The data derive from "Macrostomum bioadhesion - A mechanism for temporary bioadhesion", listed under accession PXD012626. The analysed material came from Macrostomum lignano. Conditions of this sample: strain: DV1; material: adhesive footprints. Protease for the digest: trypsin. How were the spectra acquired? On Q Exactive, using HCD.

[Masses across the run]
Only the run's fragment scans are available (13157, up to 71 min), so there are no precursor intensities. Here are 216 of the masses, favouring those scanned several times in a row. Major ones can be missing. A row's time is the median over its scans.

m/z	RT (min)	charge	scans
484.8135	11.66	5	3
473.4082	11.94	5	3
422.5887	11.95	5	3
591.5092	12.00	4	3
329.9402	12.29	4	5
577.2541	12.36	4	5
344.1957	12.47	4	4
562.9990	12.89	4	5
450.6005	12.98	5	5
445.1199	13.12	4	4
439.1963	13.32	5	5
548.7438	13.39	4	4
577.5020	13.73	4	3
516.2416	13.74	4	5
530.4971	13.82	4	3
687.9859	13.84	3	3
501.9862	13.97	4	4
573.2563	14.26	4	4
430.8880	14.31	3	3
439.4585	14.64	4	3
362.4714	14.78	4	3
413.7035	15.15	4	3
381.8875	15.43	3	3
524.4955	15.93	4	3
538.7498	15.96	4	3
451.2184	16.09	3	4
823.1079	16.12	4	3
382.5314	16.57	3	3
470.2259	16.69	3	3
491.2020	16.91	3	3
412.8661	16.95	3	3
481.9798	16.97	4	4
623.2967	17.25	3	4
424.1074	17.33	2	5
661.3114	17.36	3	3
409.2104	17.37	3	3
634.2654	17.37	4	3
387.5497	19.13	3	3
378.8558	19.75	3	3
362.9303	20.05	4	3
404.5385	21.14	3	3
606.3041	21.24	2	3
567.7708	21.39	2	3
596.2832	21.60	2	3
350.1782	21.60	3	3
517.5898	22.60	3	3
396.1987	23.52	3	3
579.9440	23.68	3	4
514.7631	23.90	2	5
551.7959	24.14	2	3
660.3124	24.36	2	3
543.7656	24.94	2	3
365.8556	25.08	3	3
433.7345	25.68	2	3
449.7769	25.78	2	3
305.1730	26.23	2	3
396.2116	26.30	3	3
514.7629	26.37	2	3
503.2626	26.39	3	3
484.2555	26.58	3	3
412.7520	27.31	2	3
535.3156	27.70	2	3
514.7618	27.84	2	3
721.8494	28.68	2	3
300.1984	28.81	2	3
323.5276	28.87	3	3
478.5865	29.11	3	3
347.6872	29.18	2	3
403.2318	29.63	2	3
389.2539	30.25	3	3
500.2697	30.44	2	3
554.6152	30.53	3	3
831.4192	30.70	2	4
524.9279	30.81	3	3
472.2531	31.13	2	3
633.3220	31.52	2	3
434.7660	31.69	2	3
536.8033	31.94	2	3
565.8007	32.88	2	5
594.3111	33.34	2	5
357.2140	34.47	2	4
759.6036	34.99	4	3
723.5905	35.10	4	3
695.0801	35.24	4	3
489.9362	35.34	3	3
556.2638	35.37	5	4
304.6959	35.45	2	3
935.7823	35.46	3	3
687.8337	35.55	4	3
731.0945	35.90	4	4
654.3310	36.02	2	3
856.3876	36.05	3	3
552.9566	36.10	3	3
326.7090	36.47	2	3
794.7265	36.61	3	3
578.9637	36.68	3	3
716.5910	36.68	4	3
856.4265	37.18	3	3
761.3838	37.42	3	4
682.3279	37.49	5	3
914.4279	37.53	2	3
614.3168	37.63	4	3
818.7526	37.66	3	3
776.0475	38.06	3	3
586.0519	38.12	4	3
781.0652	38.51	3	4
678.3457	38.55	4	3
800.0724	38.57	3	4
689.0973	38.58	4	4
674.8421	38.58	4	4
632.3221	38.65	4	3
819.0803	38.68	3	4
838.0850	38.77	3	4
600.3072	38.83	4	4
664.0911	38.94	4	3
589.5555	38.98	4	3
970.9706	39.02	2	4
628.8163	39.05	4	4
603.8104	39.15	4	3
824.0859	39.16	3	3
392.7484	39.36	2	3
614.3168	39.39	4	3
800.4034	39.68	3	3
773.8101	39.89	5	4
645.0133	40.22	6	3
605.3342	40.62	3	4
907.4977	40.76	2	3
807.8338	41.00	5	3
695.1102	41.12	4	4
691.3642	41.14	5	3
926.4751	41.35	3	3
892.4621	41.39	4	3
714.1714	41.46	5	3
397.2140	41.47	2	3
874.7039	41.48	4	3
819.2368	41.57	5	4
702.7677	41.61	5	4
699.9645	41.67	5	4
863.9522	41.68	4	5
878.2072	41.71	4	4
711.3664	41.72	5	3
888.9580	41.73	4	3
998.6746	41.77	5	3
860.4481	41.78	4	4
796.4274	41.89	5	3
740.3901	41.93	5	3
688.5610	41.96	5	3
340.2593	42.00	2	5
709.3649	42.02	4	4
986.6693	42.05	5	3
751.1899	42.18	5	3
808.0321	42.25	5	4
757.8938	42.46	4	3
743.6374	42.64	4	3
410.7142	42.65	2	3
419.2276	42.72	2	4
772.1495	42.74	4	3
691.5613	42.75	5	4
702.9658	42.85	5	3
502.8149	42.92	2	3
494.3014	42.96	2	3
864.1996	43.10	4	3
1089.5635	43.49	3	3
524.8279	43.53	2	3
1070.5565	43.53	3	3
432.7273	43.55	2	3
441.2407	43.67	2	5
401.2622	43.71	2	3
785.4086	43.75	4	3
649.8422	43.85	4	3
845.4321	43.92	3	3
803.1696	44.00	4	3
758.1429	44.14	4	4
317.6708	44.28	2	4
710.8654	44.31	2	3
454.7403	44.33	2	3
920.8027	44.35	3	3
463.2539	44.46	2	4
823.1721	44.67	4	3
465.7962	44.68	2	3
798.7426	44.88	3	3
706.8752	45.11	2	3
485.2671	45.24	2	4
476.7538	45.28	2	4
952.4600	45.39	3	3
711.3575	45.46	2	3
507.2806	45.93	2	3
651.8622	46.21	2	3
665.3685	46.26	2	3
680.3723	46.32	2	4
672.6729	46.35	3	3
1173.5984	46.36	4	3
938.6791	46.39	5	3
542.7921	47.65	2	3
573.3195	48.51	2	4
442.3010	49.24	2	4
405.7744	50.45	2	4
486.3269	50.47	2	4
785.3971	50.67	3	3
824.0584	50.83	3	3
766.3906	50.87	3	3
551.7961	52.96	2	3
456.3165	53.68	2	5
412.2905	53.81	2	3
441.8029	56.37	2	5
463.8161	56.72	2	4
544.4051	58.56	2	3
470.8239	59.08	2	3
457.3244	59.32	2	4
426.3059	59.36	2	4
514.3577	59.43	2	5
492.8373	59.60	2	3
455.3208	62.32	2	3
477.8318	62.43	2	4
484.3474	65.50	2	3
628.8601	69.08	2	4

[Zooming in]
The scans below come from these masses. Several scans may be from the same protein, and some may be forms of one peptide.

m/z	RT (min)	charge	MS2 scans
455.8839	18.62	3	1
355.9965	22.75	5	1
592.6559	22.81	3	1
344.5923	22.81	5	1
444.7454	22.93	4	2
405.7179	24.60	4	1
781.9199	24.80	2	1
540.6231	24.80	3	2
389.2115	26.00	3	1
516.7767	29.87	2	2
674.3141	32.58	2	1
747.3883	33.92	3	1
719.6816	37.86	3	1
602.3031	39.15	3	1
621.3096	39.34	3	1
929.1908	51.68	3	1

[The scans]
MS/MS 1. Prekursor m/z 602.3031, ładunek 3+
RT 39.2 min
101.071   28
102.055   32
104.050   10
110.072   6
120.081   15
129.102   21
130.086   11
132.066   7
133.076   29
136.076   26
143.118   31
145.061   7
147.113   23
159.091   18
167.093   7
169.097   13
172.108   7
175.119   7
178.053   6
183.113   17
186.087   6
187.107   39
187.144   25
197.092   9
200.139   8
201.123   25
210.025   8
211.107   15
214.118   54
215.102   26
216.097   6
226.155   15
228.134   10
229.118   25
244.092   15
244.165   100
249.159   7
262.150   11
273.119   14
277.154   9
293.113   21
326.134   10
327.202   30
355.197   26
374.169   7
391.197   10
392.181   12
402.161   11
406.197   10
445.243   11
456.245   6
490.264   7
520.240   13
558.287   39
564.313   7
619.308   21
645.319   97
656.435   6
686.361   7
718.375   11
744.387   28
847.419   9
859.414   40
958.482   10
Candidate peptides:
1. VNLYEVEVDVSGQEPK: 0.99
Protein: Vitellogenin domain-containing protein (A0A1I8JCU4)
Identified fragments:
ion	m/z
y1	147.113
y2	244.165
y3^2	187.107
y5	558.287
y6	645.319
y7	744.387
y8	859.414
y9	958.482
b2	214.118
b3	327.202
b4	490.264
b5	619.308
b6	718.375
b7	847.419
y1-18	129.102
y1-17	130.086
y2-18	226.155
y3-18	355.197
b2-17	197.092
int. SG	145.061
int. GQ	186.087
int. NL-28	200.139
int. EV-28	201.123
int. EV-18	211.107
int. VD	215.102
int. NL	228.134
int. EV	229.118
int. LY-28	249.159
int. SGQ	273.119
int. LY	277.154
int. YE	293.113
int. YEV-18	374.169
int. NLY	391.197
int. YEV	392.181
int. SGQE	402.161
int. LYE	406.197
int. NLYE	520.240
Q immonium	101.071
E immonium	102.055
Y immonium	136.076

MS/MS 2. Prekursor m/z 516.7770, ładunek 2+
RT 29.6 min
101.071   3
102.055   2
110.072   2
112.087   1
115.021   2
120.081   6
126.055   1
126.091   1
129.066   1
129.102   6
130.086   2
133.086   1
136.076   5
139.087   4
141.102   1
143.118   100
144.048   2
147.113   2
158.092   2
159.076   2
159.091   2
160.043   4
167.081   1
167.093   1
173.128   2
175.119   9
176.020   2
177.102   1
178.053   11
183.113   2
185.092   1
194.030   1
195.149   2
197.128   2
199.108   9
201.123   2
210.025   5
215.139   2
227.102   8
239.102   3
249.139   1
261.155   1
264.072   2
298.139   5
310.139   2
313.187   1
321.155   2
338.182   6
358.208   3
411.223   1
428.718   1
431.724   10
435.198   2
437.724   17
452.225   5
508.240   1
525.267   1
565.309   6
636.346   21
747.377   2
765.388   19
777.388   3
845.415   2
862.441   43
Candidate peptides:
1. (cam)-LPEALNYR: 0.90
Protein: Vitellogenin domain-containing protein (A0A1I8JCU4)
Identified fragments:
ion	m/z
y1	175.119
y2	338.182
y3	452.225
y4	565.309
y5	636.346
y6	765.388
y7	862.441
y7^2	431.724
y1-17	158.092
y2-17	321.155
y3-17	435.198
y6-18	747.377
y7-17	845.415
a1	143.118
int. PE-28	199.108
int. PE	227.102
int. PEA	298.139
int. PEAL	411.223
int. PEALN	525.267
E immonium	102.055
R-17 immonium	112.087
Y immonium	136.076

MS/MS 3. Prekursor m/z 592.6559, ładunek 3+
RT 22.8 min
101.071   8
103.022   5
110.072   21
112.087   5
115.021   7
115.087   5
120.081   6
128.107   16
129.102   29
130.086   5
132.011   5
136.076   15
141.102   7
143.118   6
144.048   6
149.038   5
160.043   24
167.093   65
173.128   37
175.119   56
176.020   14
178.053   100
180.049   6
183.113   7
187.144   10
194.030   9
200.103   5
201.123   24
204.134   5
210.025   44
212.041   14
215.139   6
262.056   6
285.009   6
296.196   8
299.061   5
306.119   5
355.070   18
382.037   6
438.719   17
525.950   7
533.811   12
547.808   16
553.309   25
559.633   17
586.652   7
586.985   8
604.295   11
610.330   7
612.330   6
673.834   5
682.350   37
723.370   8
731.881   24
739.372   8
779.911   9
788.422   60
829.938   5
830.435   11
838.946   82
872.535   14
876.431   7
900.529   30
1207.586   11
Candidate peptides:
1. VTIVRPYAH(cam)ESYKR: 0.70
Protein: Vitellogenin domain-containing protein (A0A1I8JCU4), if the peptide is right
Identified fragments:
ion	m/z
y1	175.119
y4	553.309
y5	682.350
y6	876.431
y6^2	438.719
y9	1207.586
y9^2	604.295
y11^2	731.881
y12^2	788.422
y12^3	525.950
y13^2	838.946
y13^3	559.633
b2	201.123
b8	900.529
b9^2	547.808
b10^2	612.330
y10-17^2	673.834
y11-17^2	723.370
y12-17^2	779.911
y13-18^2	829.938
y13-17^2	830.435
b2-18	183.113
b3-18	296.196
a2	173.128
a8	872.535
prec-18^3	586.652
prec-17^3	586.985
int. TI-28	187.144
int. TI	215.139
H immonium	110.072
R-17 immonium	112.087
Y immonium	136.076

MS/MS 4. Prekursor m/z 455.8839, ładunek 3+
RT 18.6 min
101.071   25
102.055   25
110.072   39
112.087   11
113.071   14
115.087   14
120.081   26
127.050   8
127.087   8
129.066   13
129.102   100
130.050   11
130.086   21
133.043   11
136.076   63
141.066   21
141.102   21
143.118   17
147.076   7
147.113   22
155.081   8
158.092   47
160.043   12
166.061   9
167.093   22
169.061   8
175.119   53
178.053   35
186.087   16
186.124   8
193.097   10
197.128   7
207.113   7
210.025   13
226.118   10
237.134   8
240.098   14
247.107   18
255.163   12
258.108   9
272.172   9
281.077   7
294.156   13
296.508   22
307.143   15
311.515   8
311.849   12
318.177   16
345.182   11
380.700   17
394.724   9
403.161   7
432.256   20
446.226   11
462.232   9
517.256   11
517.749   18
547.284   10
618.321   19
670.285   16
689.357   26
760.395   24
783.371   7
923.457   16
Candidate peptides:
1. NAEQYAAADKER: 0.99
Protein: Uncharacterized protein (BOX15_Mlig008834g2, A0A267DLM2)
Identified fragments:
ion	m/z
y1	175.119
y3	432.256
y4	547.284
y5	618.321
y6	689.357
y6^2	345.182
y7	760.395
y7^2	380.700
y8	923.457
y8^2	462.232
b2	186.087
y9-18^2	517.256
y9-17^2	517.749
b2-17	169.061
a2	158.092
int. AAD	258.108
Q immonium	101.071
E immonium	102.055
R-17 immonium	112.087
Y immonium	136.076

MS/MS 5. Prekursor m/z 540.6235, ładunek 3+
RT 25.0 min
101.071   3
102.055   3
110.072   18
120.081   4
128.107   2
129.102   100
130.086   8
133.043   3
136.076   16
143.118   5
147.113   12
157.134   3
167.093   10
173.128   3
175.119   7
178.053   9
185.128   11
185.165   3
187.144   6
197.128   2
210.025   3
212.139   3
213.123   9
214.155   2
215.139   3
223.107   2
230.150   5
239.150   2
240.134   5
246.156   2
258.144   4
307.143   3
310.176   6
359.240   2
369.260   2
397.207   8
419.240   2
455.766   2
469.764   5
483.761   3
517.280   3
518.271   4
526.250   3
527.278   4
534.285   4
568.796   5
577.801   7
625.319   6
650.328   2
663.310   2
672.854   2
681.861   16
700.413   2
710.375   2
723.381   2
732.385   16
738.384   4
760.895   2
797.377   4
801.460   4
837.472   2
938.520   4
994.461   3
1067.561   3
Candidate peptides:
1. (cam)-VTIVRPYAHESYK: 0.75
Protein: Vitellogenin domain-containing protein (A0A1I8JCU4), if the peptide is right
Identified fragments:
ion	m/z
y1	147.113
y2	310.176
y3	397.207
y4	526.250
y5	663.310
y8	994.461
y10^2	625.319
y11^2	681.861
y12^2	732.385
b2	258.144
y1-17	130.086
y11-18^2	672.854
y12-18^2	723.381
b2-18	240.134
a1	129.102
a2	230.150
int. TI-28	187.144
int. TI-18	197.128
int. TI	215.139
int. IVR	369.260
E immonium	102.055
H immonium	110.072
Y immonium	136.076

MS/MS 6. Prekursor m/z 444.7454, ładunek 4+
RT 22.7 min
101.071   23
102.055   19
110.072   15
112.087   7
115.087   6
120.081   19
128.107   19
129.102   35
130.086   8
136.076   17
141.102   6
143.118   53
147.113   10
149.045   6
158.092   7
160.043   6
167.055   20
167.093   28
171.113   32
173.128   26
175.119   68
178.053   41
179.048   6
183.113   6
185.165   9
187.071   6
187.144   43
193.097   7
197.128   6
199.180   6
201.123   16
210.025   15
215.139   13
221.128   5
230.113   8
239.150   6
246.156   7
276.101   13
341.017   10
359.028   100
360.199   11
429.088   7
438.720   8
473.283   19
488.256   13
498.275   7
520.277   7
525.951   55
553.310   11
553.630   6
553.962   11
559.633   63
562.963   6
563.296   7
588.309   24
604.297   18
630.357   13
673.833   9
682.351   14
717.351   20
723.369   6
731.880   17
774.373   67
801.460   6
Candidate peptides:
1. VTIVRPYAH(cam)ESYKR: 0.75
Protein: Vitellogenin domain-containing protein (A0A1I8JCU4), if the peptide is right
Identified fragments:
ion	m/z
y1	175.119
y4	553.310
y5	682.351
y6^2	438.720
y9^2	604.297
y11^2	731.880
y11^3	488.256
y12^3	525.951
y13^3	559.633
b2	201.123
y1-17	158.092
y10-17^2	673.833
y11-17^2	723.369
b2-18	183.113
a2	173.128
E immonium	102.055
H immonium	110.072
R-17 immonium	112.087
Y immonium	136.076

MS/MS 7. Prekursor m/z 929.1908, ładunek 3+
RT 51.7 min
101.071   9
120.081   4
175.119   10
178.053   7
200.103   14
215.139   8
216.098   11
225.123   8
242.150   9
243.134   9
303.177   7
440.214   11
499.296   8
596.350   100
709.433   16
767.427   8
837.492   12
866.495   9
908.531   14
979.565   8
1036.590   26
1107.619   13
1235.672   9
Candidate peptides:
1. ELSQPLVLDGTVALLQAGAAQLPPVQR with an M+1 precursor: 0.99
Protein: D-3-phosphoglycerate dehydrogenase (BOX15_Mlig017968g3, A0A267G0J3)
Identified fragments:
ion	m/z
y1	175.119
y2	303.177
y4	499.296
y5	596.350
y6	709.433
y7	837.492
y8	908.531
y9	979.565
y10	1036.590
y11	1107.619
y12	1235.672
b2	243.134
b7	767.427
b2-18	225.123
b4-18	440.214
a2	215.139
int. QA	200.103
int. SQ	216.098
int. LQ	242.150
Q immonium	101.071

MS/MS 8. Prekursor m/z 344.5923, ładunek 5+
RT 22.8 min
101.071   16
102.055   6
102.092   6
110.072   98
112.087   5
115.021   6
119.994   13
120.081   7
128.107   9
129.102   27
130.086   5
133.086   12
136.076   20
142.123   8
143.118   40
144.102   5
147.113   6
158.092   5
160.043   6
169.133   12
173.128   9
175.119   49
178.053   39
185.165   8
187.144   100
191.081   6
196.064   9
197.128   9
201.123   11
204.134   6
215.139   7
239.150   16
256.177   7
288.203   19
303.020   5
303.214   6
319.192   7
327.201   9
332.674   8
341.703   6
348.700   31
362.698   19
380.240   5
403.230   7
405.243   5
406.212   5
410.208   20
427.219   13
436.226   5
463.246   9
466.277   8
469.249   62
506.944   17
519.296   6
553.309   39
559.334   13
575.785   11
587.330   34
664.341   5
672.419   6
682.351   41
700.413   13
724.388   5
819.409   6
Candidate peptides:
1. VTIVRPYAHESYKR: 0.99
Protein: Vitellogenin domain-containing protein (A0A1I8JCU4)
Identified fragments:
ion	m/z
y1	175.119
y2	303.214
y3	466.277
y4	553.309
y5	682.351
y6	819.409
y6^2	410.208
y9^2	575.785
y10^3	436.226
y11^3	469.249
y12^3	506.944
b2	201.123
b9^2	519.296
y1-17	158.092
y5-18	664.341
y5-18^2	332.674
a2	173.128
int. TI-28	187.144
int. TI-18	197.128
int. TI	215.139
int. VR	256.177
E immonium	102.055
H immonium	110.072
R-17 immonium	112.087
Y immonium	136.076

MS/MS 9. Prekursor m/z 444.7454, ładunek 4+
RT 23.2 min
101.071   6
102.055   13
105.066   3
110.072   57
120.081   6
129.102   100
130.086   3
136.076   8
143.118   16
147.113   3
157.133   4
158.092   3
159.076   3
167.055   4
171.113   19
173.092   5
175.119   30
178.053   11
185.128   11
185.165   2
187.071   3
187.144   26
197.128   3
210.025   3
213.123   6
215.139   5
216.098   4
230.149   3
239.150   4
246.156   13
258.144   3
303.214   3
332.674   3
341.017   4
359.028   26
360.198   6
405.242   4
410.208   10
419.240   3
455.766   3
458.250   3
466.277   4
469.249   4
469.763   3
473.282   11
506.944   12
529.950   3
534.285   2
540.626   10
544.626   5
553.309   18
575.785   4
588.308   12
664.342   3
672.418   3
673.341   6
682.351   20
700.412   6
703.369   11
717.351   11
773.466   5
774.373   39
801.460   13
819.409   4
Against scan 8, the neutral mass is about 57.03 Da heavier. The peaks in common include that scan's y3, y4, y5, y6, y6^2, y9^2, y11^3 and y12^3. Shifted by that mass: scan 8's b2 to 258.144.
Candidate peptides:
1. (cam)-VTIVRPYAHESYKR: 0.85
Protein: Vitellogenin domain-containing protein (A0A1I8JCU4)
Identified fragments:
ion	m/z
y1	175.119
y2	303.214
y3	466.277
y4	553.309
y5	682.351
y6	819.409
y6^2	410.208
y9^2	575.785
y11^2	703.369
y11^3	469.249
y12^3	506.944
y13^3	540.626
b2	258.144
y1-17	158.092
y5-18	664.342
y5-18^2	332.674
a1	129.102
a2	230.149
int. TI-28	187.144
int. TI-18	197.128
int. TI	215.139
E immonium	102.055
H immonium	110.072
Y immonium	136.076

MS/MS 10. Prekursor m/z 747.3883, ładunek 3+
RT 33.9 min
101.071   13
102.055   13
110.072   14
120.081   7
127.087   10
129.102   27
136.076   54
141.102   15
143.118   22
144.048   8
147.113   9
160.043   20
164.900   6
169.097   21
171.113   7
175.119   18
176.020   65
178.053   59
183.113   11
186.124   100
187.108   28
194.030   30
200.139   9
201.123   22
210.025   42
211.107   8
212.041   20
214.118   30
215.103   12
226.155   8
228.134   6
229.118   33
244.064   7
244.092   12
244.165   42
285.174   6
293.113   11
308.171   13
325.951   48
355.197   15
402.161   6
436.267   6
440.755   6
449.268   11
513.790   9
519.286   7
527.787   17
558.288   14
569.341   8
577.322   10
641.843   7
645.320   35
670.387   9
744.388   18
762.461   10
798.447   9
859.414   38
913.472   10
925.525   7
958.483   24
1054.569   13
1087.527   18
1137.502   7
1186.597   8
Relative to scan 1, this peptide measures about 435.26 Da heavier. Shared peaks include that scan's y1, y2, y3^2, y5, y6, y7, y8 and y9. Shifted by that mass: that scan's b3 to 762.461 (b7 here), b4 to 925.525 (b8 here), b5 to 1054.569 (b9 here).
Candidate peptides:
1. AVHKVNLYEVEVDVSGQEPK: 0.99
Protein: Vitellogenin domain-containing protein (A0A1I8JCU4)
Identified fragments:
ion	m/z
y1	147.113
y2	244.165
y3^2	187.108
y5	558.288
y6	645.320
y7	744.388
y8	859.414
y9	958.483
y10	1087.527
y11	1186.597
b2	171.113
b3	308.171
b4	436.267
b7	762.461
b8	925.525
b9	1054.569
b9^2	527.787
b10^2	577.322
b11^2	641.843
y1-18	129.102
y2-18	226.155
y3-18	355.197
a2	143.118
int. SGQE	402.161
Q immonium	101.071
E immonium	102.055
H immonium	110.072
Y immonium	136.076

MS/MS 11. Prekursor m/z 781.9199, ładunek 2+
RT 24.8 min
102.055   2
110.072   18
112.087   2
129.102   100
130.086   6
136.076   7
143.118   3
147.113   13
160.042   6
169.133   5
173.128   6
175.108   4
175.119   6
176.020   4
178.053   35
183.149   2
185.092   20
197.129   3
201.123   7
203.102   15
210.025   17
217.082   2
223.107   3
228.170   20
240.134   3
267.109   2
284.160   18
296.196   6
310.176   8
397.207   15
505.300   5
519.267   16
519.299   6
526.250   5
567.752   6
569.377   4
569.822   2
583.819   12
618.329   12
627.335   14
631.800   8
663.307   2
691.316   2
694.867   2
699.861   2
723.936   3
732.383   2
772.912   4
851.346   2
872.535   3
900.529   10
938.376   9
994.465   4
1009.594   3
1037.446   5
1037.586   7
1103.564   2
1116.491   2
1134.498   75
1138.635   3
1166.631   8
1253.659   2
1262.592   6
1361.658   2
Relative to scan 8, this peptide measures about 156.10 Da lighter. Shared peaks include scan 8's b2 and b9^2. Moved by the same mass: that scan's y2 to 147.113 (y1 here), y3 to 310.176 (y2 here), y4 to 397.207 (y3 here), y5 to 526.250 (y4 here), y6 to 663.307 (y5 here).
Candidate peptides:
1. VTIVRPYAHESYK: 0.99
Protein: Vitellogenin domain-containing protein (A0A1I8JCU4)
Identified fragments:
ion	m/z
y1	147.113
y2	310.176
y3	397.207
y4	526.250
y5	663.307
y8	994.465
y12^2	732.383
b2	201.123
b5	569.377
b8	900.529
b9	1037.586
b9^2	519.299
b10	1166.631
b10^2	583.819
b11	1253.659
b11^2	627.335
y1-18	129.102
y1-17	130.086
b3-18	296.196
b11-18^2	618.329
b12-18^2	699.861
a2	173.128
a8	872.535
a9	1009.594
a10	1138.635
prec-18^2	772.912
E immonium	102.055
H immonium	110.072
R-17 immonium	112.087
Y immonium	136.076

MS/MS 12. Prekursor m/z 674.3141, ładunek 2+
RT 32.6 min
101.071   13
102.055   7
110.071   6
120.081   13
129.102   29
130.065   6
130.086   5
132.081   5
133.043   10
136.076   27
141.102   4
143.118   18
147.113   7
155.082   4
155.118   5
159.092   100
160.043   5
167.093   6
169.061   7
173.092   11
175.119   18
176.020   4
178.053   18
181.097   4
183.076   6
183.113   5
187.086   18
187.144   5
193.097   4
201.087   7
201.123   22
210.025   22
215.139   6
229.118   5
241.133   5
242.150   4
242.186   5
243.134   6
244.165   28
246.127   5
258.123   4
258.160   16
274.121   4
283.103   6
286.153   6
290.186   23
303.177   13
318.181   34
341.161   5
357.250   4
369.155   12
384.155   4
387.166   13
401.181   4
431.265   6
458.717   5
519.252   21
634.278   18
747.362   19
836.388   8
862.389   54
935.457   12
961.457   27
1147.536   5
Candidate peptides:
1. EAWVDIDSEQR: 0.99
Protein: EF-hand domain-containing protein (A0A1I8HID1)
Identified fragments:
ion	m/z
y1	175.119
y2	303.177
y4	519.252
y5	634.278
y6	747.362
y7	862.389
y8	961.457
y9	1147.536
b2	201.087
b3	387.166
y2-17	286.153
b2-18	183.076
b3-18	369.155
a1	102.055
a2	173.092
int. DI-28	201.123
int. DI	229.118
int. AW	258.123
int. WVD	401.181
Q immonium	101.071
W immonium	159.092

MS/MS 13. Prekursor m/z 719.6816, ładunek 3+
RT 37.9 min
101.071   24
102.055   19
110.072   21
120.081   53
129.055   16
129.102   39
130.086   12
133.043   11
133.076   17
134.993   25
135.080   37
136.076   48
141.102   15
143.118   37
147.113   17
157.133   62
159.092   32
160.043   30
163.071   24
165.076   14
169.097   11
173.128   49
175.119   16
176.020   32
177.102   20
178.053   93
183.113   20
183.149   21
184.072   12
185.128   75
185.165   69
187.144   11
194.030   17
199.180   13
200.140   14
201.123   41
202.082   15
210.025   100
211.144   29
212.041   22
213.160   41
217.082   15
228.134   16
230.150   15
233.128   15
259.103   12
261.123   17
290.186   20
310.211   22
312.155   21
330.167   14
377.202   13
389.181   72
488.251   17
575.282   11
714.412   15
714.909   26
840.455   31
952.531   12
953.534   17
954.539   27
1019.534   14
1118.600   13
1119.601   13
Candidate peptides: unidentified

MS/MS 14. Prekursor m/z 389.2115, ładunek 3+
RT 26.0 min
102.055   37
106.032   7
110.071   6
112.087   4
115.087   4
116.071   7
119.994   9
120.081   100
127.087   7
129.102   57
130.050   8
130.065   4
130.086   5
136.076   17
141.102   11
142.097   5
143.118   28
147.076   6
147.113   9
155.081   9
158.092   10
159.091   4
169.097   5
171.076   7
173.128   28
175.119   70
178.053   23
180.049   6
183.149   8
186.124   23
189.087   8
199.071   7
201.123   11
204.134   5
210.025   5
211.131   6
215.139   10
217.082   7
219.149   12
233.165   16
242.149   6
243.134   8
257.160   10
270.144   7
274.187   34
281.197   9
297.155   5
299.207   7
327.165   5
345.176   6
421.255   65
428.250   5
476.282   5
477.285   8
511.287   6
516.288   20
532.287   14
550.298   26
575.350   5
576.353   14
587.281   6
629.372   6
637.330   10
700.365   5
Candidate peptides:
1. GKIETSEFVR: 0.99
Protein: EF-hand domain-containing protein (A0A1I8HID1)
Identified fragments:
ion	m/z
y1	175.119
y2	274.187
y3	421.255
y3^2	211.131
y4	550.298
y5	637.330
b2	186.124
b3	299.207
b4	428.250
y1-17	158.092
y2-17	257.160
y4-18	532.287
b2-17	169.097
b3-18	281.197
b3-18^2	141.102
b5-18	511.287
int. TS-18	171.076
int. TS	189.087
int. SE-18	199.071
int. IE-28	215.139
int. SE	217.082
int. IE	243.134
E immonium	102.055
R-17 immonium	112.087
F immonium	120.081

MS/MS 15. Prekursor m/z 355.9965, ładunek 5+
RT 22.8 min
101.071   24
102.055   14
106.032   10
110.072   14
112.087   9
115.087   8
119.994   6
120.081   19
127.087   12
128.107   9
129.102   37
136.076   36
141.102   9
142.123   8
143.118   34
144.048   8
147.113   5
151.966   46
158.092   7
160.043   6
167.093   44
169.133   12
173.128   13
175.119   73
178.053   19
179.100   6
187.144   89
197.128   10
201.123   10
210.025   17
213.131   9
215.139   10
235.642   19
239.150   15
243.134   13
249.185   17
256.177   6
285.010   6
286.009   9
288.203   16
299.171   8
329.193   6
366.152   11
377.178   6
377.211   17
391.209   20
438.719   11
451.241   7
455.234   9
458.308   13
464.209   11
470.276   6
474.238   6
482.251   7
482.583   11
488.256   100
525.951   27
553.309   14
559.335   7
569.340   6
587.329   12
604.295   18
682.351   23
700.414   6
The same neutral mass as scan 9, in a different charge state and at about the same time. A modification may sit on another residue here, which would move the fragments between the two sites. The peaks in common include that scan's y1, y4 and y5.
Candidate peptides:
1. VTIVRPYAH(cam)ESYKR: 0.75
Protein: Vitellogenin domain-containing protein (A0A1I8JCU4), if the peptide is right
Identified fragments:
ion	m/z
y1	175.119
y4	553.309
y5	682.351
y6^2	438.719
y7^2	474.238
y9^2	604.295
y10^3	455.234
y11^3	488.256
y12^3	525.951
b2	201.123
y1-17	158.092
a2	173.128
E immonium	102.055
H immonium	110.072
R-17 immonium	112.087
Y immonium	136.076

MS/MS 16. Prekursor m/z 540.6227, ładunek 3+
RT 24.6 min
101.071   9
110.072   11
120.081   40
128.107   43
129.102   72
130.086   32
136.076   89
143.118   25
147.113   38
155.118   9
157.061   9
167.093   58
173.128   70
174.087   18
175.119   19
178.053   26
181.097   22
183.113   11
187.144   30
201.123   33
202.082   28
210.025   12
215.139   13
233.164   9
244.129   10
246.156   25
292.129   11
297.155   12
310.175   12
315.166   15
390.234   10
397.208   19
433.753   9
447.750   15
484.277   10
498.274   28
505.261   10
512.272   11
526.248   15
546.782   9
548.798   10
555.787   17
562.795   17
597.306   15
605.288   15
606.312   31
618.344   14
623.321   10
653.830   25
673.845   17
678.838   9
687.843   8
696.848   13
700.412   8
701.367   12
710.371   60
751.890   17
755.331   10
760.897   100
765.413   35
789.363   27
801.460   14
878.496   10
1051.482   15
Compared with scan 11, this peptide measures about 57.02 Da heavier. Shared peaks include that scan's b2, y1, y2, y3 and y4. Shifted by that mass, divided by the ion's charge: scan 11's y8 to 1051.482, y12^2 to 760.897.
Candidate peptides:
1. VTIVRPYAH(cam)ESYK: 0.70
Protein: Vitellogenin domain-containing protein (A0A1I8JCU4), if the peptide is right
Identified fragments:
ion	m/z
y1	147.113
y2	310.175
y3	397.208
y4	526.248
y8	1051.482
y10^2	653.830
y11^2	710.371
y12^2	760.897
b2	201.123
y1-18	129.102
y1-17	130.086
y11-18^2	701.367
y12-18^2	751.890
b2-18	183.113
a2	173.128
H immonium	110.072
Y immonium	136.076

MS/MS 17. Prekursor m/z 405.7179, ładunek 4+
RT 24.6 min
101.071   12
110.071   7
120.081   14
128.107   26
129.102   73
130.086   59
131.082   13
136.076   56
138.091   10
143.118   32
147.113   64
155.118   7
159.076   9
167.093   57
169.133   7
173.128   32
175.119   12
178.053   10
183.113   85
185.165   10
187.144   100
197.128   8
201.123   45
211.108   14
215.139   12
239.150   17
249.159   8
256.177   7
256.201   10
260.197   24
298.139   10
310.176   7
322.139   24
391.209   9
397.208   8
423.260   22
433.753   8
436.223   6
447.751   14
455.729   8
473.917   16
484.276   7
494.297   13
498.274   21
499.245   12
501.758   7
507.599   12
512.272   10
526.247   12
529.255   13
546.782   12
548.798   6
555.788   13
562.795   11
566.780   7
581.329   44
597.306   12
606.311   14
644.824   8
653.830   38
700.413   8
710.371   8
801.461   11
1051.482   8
Relative to scan 11, this peptide measures about 57.02 Da heavier. Shared peaks include that scan's b2, y1, y2, y3 and y4. Moved by the same mass: scan 11's y8 to 1051.482.
Candidate peptides:
1. VTIVRPYAH(cam)ESYK: 0.65
2. VTIVRPYAHE(cam)SYK: 0.05
The doubt is over which residue is modified.
Protein: Vitellogenin domain-containing protein (A0A1I8JCU4), if the peptide is right
Identified fragments under the best match:
ion	m/z
y1	147.113
y2	310.176
y3	397.208
y4	526.247
y8	1051.482
y10^2	653.830
y10^3	436.223
y11^2	710.371
y11^3	473.917
y12^3	507.599
b2	201.123
y1-18	129.102
y1-17	130.086
y10-18^2	644.824
b2-18	183.113
a2	173.128
H immonium	110.071
Y immonium	136.076

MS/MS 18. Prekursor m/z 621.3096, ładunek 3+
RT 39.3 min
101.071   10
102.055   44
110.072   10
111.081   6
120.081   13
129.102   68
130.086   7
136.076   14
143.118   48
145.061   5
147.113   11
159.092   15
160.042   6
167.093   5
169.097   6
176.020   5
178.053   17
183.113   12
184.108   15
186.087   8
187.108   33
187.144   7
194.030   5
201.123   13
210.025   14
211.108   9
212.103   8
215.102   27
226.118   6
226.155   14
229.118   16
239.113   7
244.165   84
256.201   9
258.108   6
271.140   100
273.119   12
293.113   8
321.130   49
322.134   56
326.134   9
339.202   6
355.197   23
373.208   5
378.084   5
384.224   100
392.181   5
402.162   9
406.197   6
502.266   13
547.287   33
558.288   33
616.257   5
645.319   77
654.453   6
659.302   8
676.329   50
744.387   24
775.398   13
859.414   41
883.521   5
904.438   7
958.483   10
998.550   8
Relative to scan 1, the neutral mass is about 57.02 Da heavier. Shared peaks include scan 1's y1, y2, y3^2, y5, y6, y7, y8 and y9. Shifted by that mass: scan 1's b2 to 271.140, b3 to 384.224, b4 to 547.287, b5 to 676.329, b6 to 775.398.
Candidate peptides:
1. (cam)-VNLYEVEVDVSGQEPK: 0.75
Protein: Vitellogenin domain-containing protein (A0A1I8JCU4), if the peptide is right
Identified fragments:
ion	m/z
y1	147.113
y2	244.165
y3	373.208
y3^2	187.108
y5	558.288
y6	645.319
y7	744.387
y8	859.414
y9	958.483
b2	271.140
b3	384.224
b4	547.287
b5	676.329
b6	775.398
b7	904.438
y1-17	130.086
y2-18	226.155
y3-18	355.197
b5-17	659.302
a1	129.102
int. SG	145.061
int. GQ	186.087
int. EV-28	201.123
int. EV-18	211.108
int. VD	215.102
int. EV	229.118
int. QE	258.108
int. SGQ	273.119
int. YE	293.113
int. YEV	392.181
int. SGQE	402.162
int. LYE	406.197
Q immonium	101.071
E immonium	102.055
Y immonium	136.076

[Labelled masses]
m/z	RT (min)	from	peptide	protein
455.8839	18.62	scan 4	NAEQYAAADKER	Uncharacterized protein (A0A267DLM2)
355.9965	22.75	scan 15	VTIVRPYAH(cam)ESYKR (uncertain)	Vitellogenin domain-containing protein (A0A1I8JCU4), if the peptide is right
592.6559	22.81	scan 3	VTIVRPYAH(cam)ESYKR (uncertain)	Vitellogenin domain-containing protein (A0A1I8JCU4), if the peptide is right
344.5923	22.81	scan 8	VTIVRPYAHESYKR	Vitellogenin domain-containing protein (A0A1I8JCU4)
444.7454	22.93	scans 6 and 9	(cam)-VTIVRPYAHESYKR	Vitellogenin domain-containing protein (A0A1I8JCU4)
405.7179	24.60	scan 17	VTIVRPYAH(cam)ESYK (uncertain)	Vitellogenin domain-containing protein (A0A1I8JCU4), if the peptide is right
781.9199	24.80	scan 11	VTIVRPYAHESYK	Vitellogenin domain-containing protein (A0A1I8JCU4)
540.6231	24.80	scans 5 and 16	(cam)-VTIVRPYAHESYK (uncertain)	Vitellogenin domain-containing protein (A0A1I8JCU4), if the peptide is right
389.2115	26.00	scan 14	GKIETSEFVR	EF-hand domain-containing protein (A0A1I8HID1)
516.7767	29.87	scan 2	(cam)-LPEALNYR	Vitellogenin domain-containing protein (A0A1I8JCU4)
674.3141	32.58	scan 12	EAWVDIDSEQR	EF-hand domain-containing protein (A0A1I8HID1)
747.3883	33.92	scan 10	AVHKVNLYEVEVDVSGQEPK	Vitellogenin domain-containing protein (A0A1I8JCU4)
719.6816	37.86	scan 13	unlabelled	-
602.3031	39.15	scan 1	VNLYEVEVDVSGQEPK	Vitellogenin domain-containing protein (A0A1I8JCU4)
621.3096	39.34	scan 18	(cam)-VNLYEVEVDVSGQEPK (uncertain)	Vitellogenin domain-containing protein (A0A1I8JCU4), if the peptide is right
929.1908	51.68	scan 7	ELSQPLVLDGTVALLQAGAAQLPPVQR with an M+1 precursor	D-3-phosphoglycerate dehydrogenase (A0A267G0J3)

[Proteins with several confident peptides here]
- Scans 1, 2, 8, 9, 10 and 11: 5 peptides of Vitellogenin domain-containing protein (A0A1I8JCU4). These scans cover residues 1981-2014 and 2023-2030 of its 2081 residues. Scans 3, 5, 6, 15, 16, 17 and 18 may belong here too.
- Scans 12 and 14: 2 peptides of EF-hand domain-containing protein (A0A1I8HID1). These scans cover residues 44-64 of its 204 residues.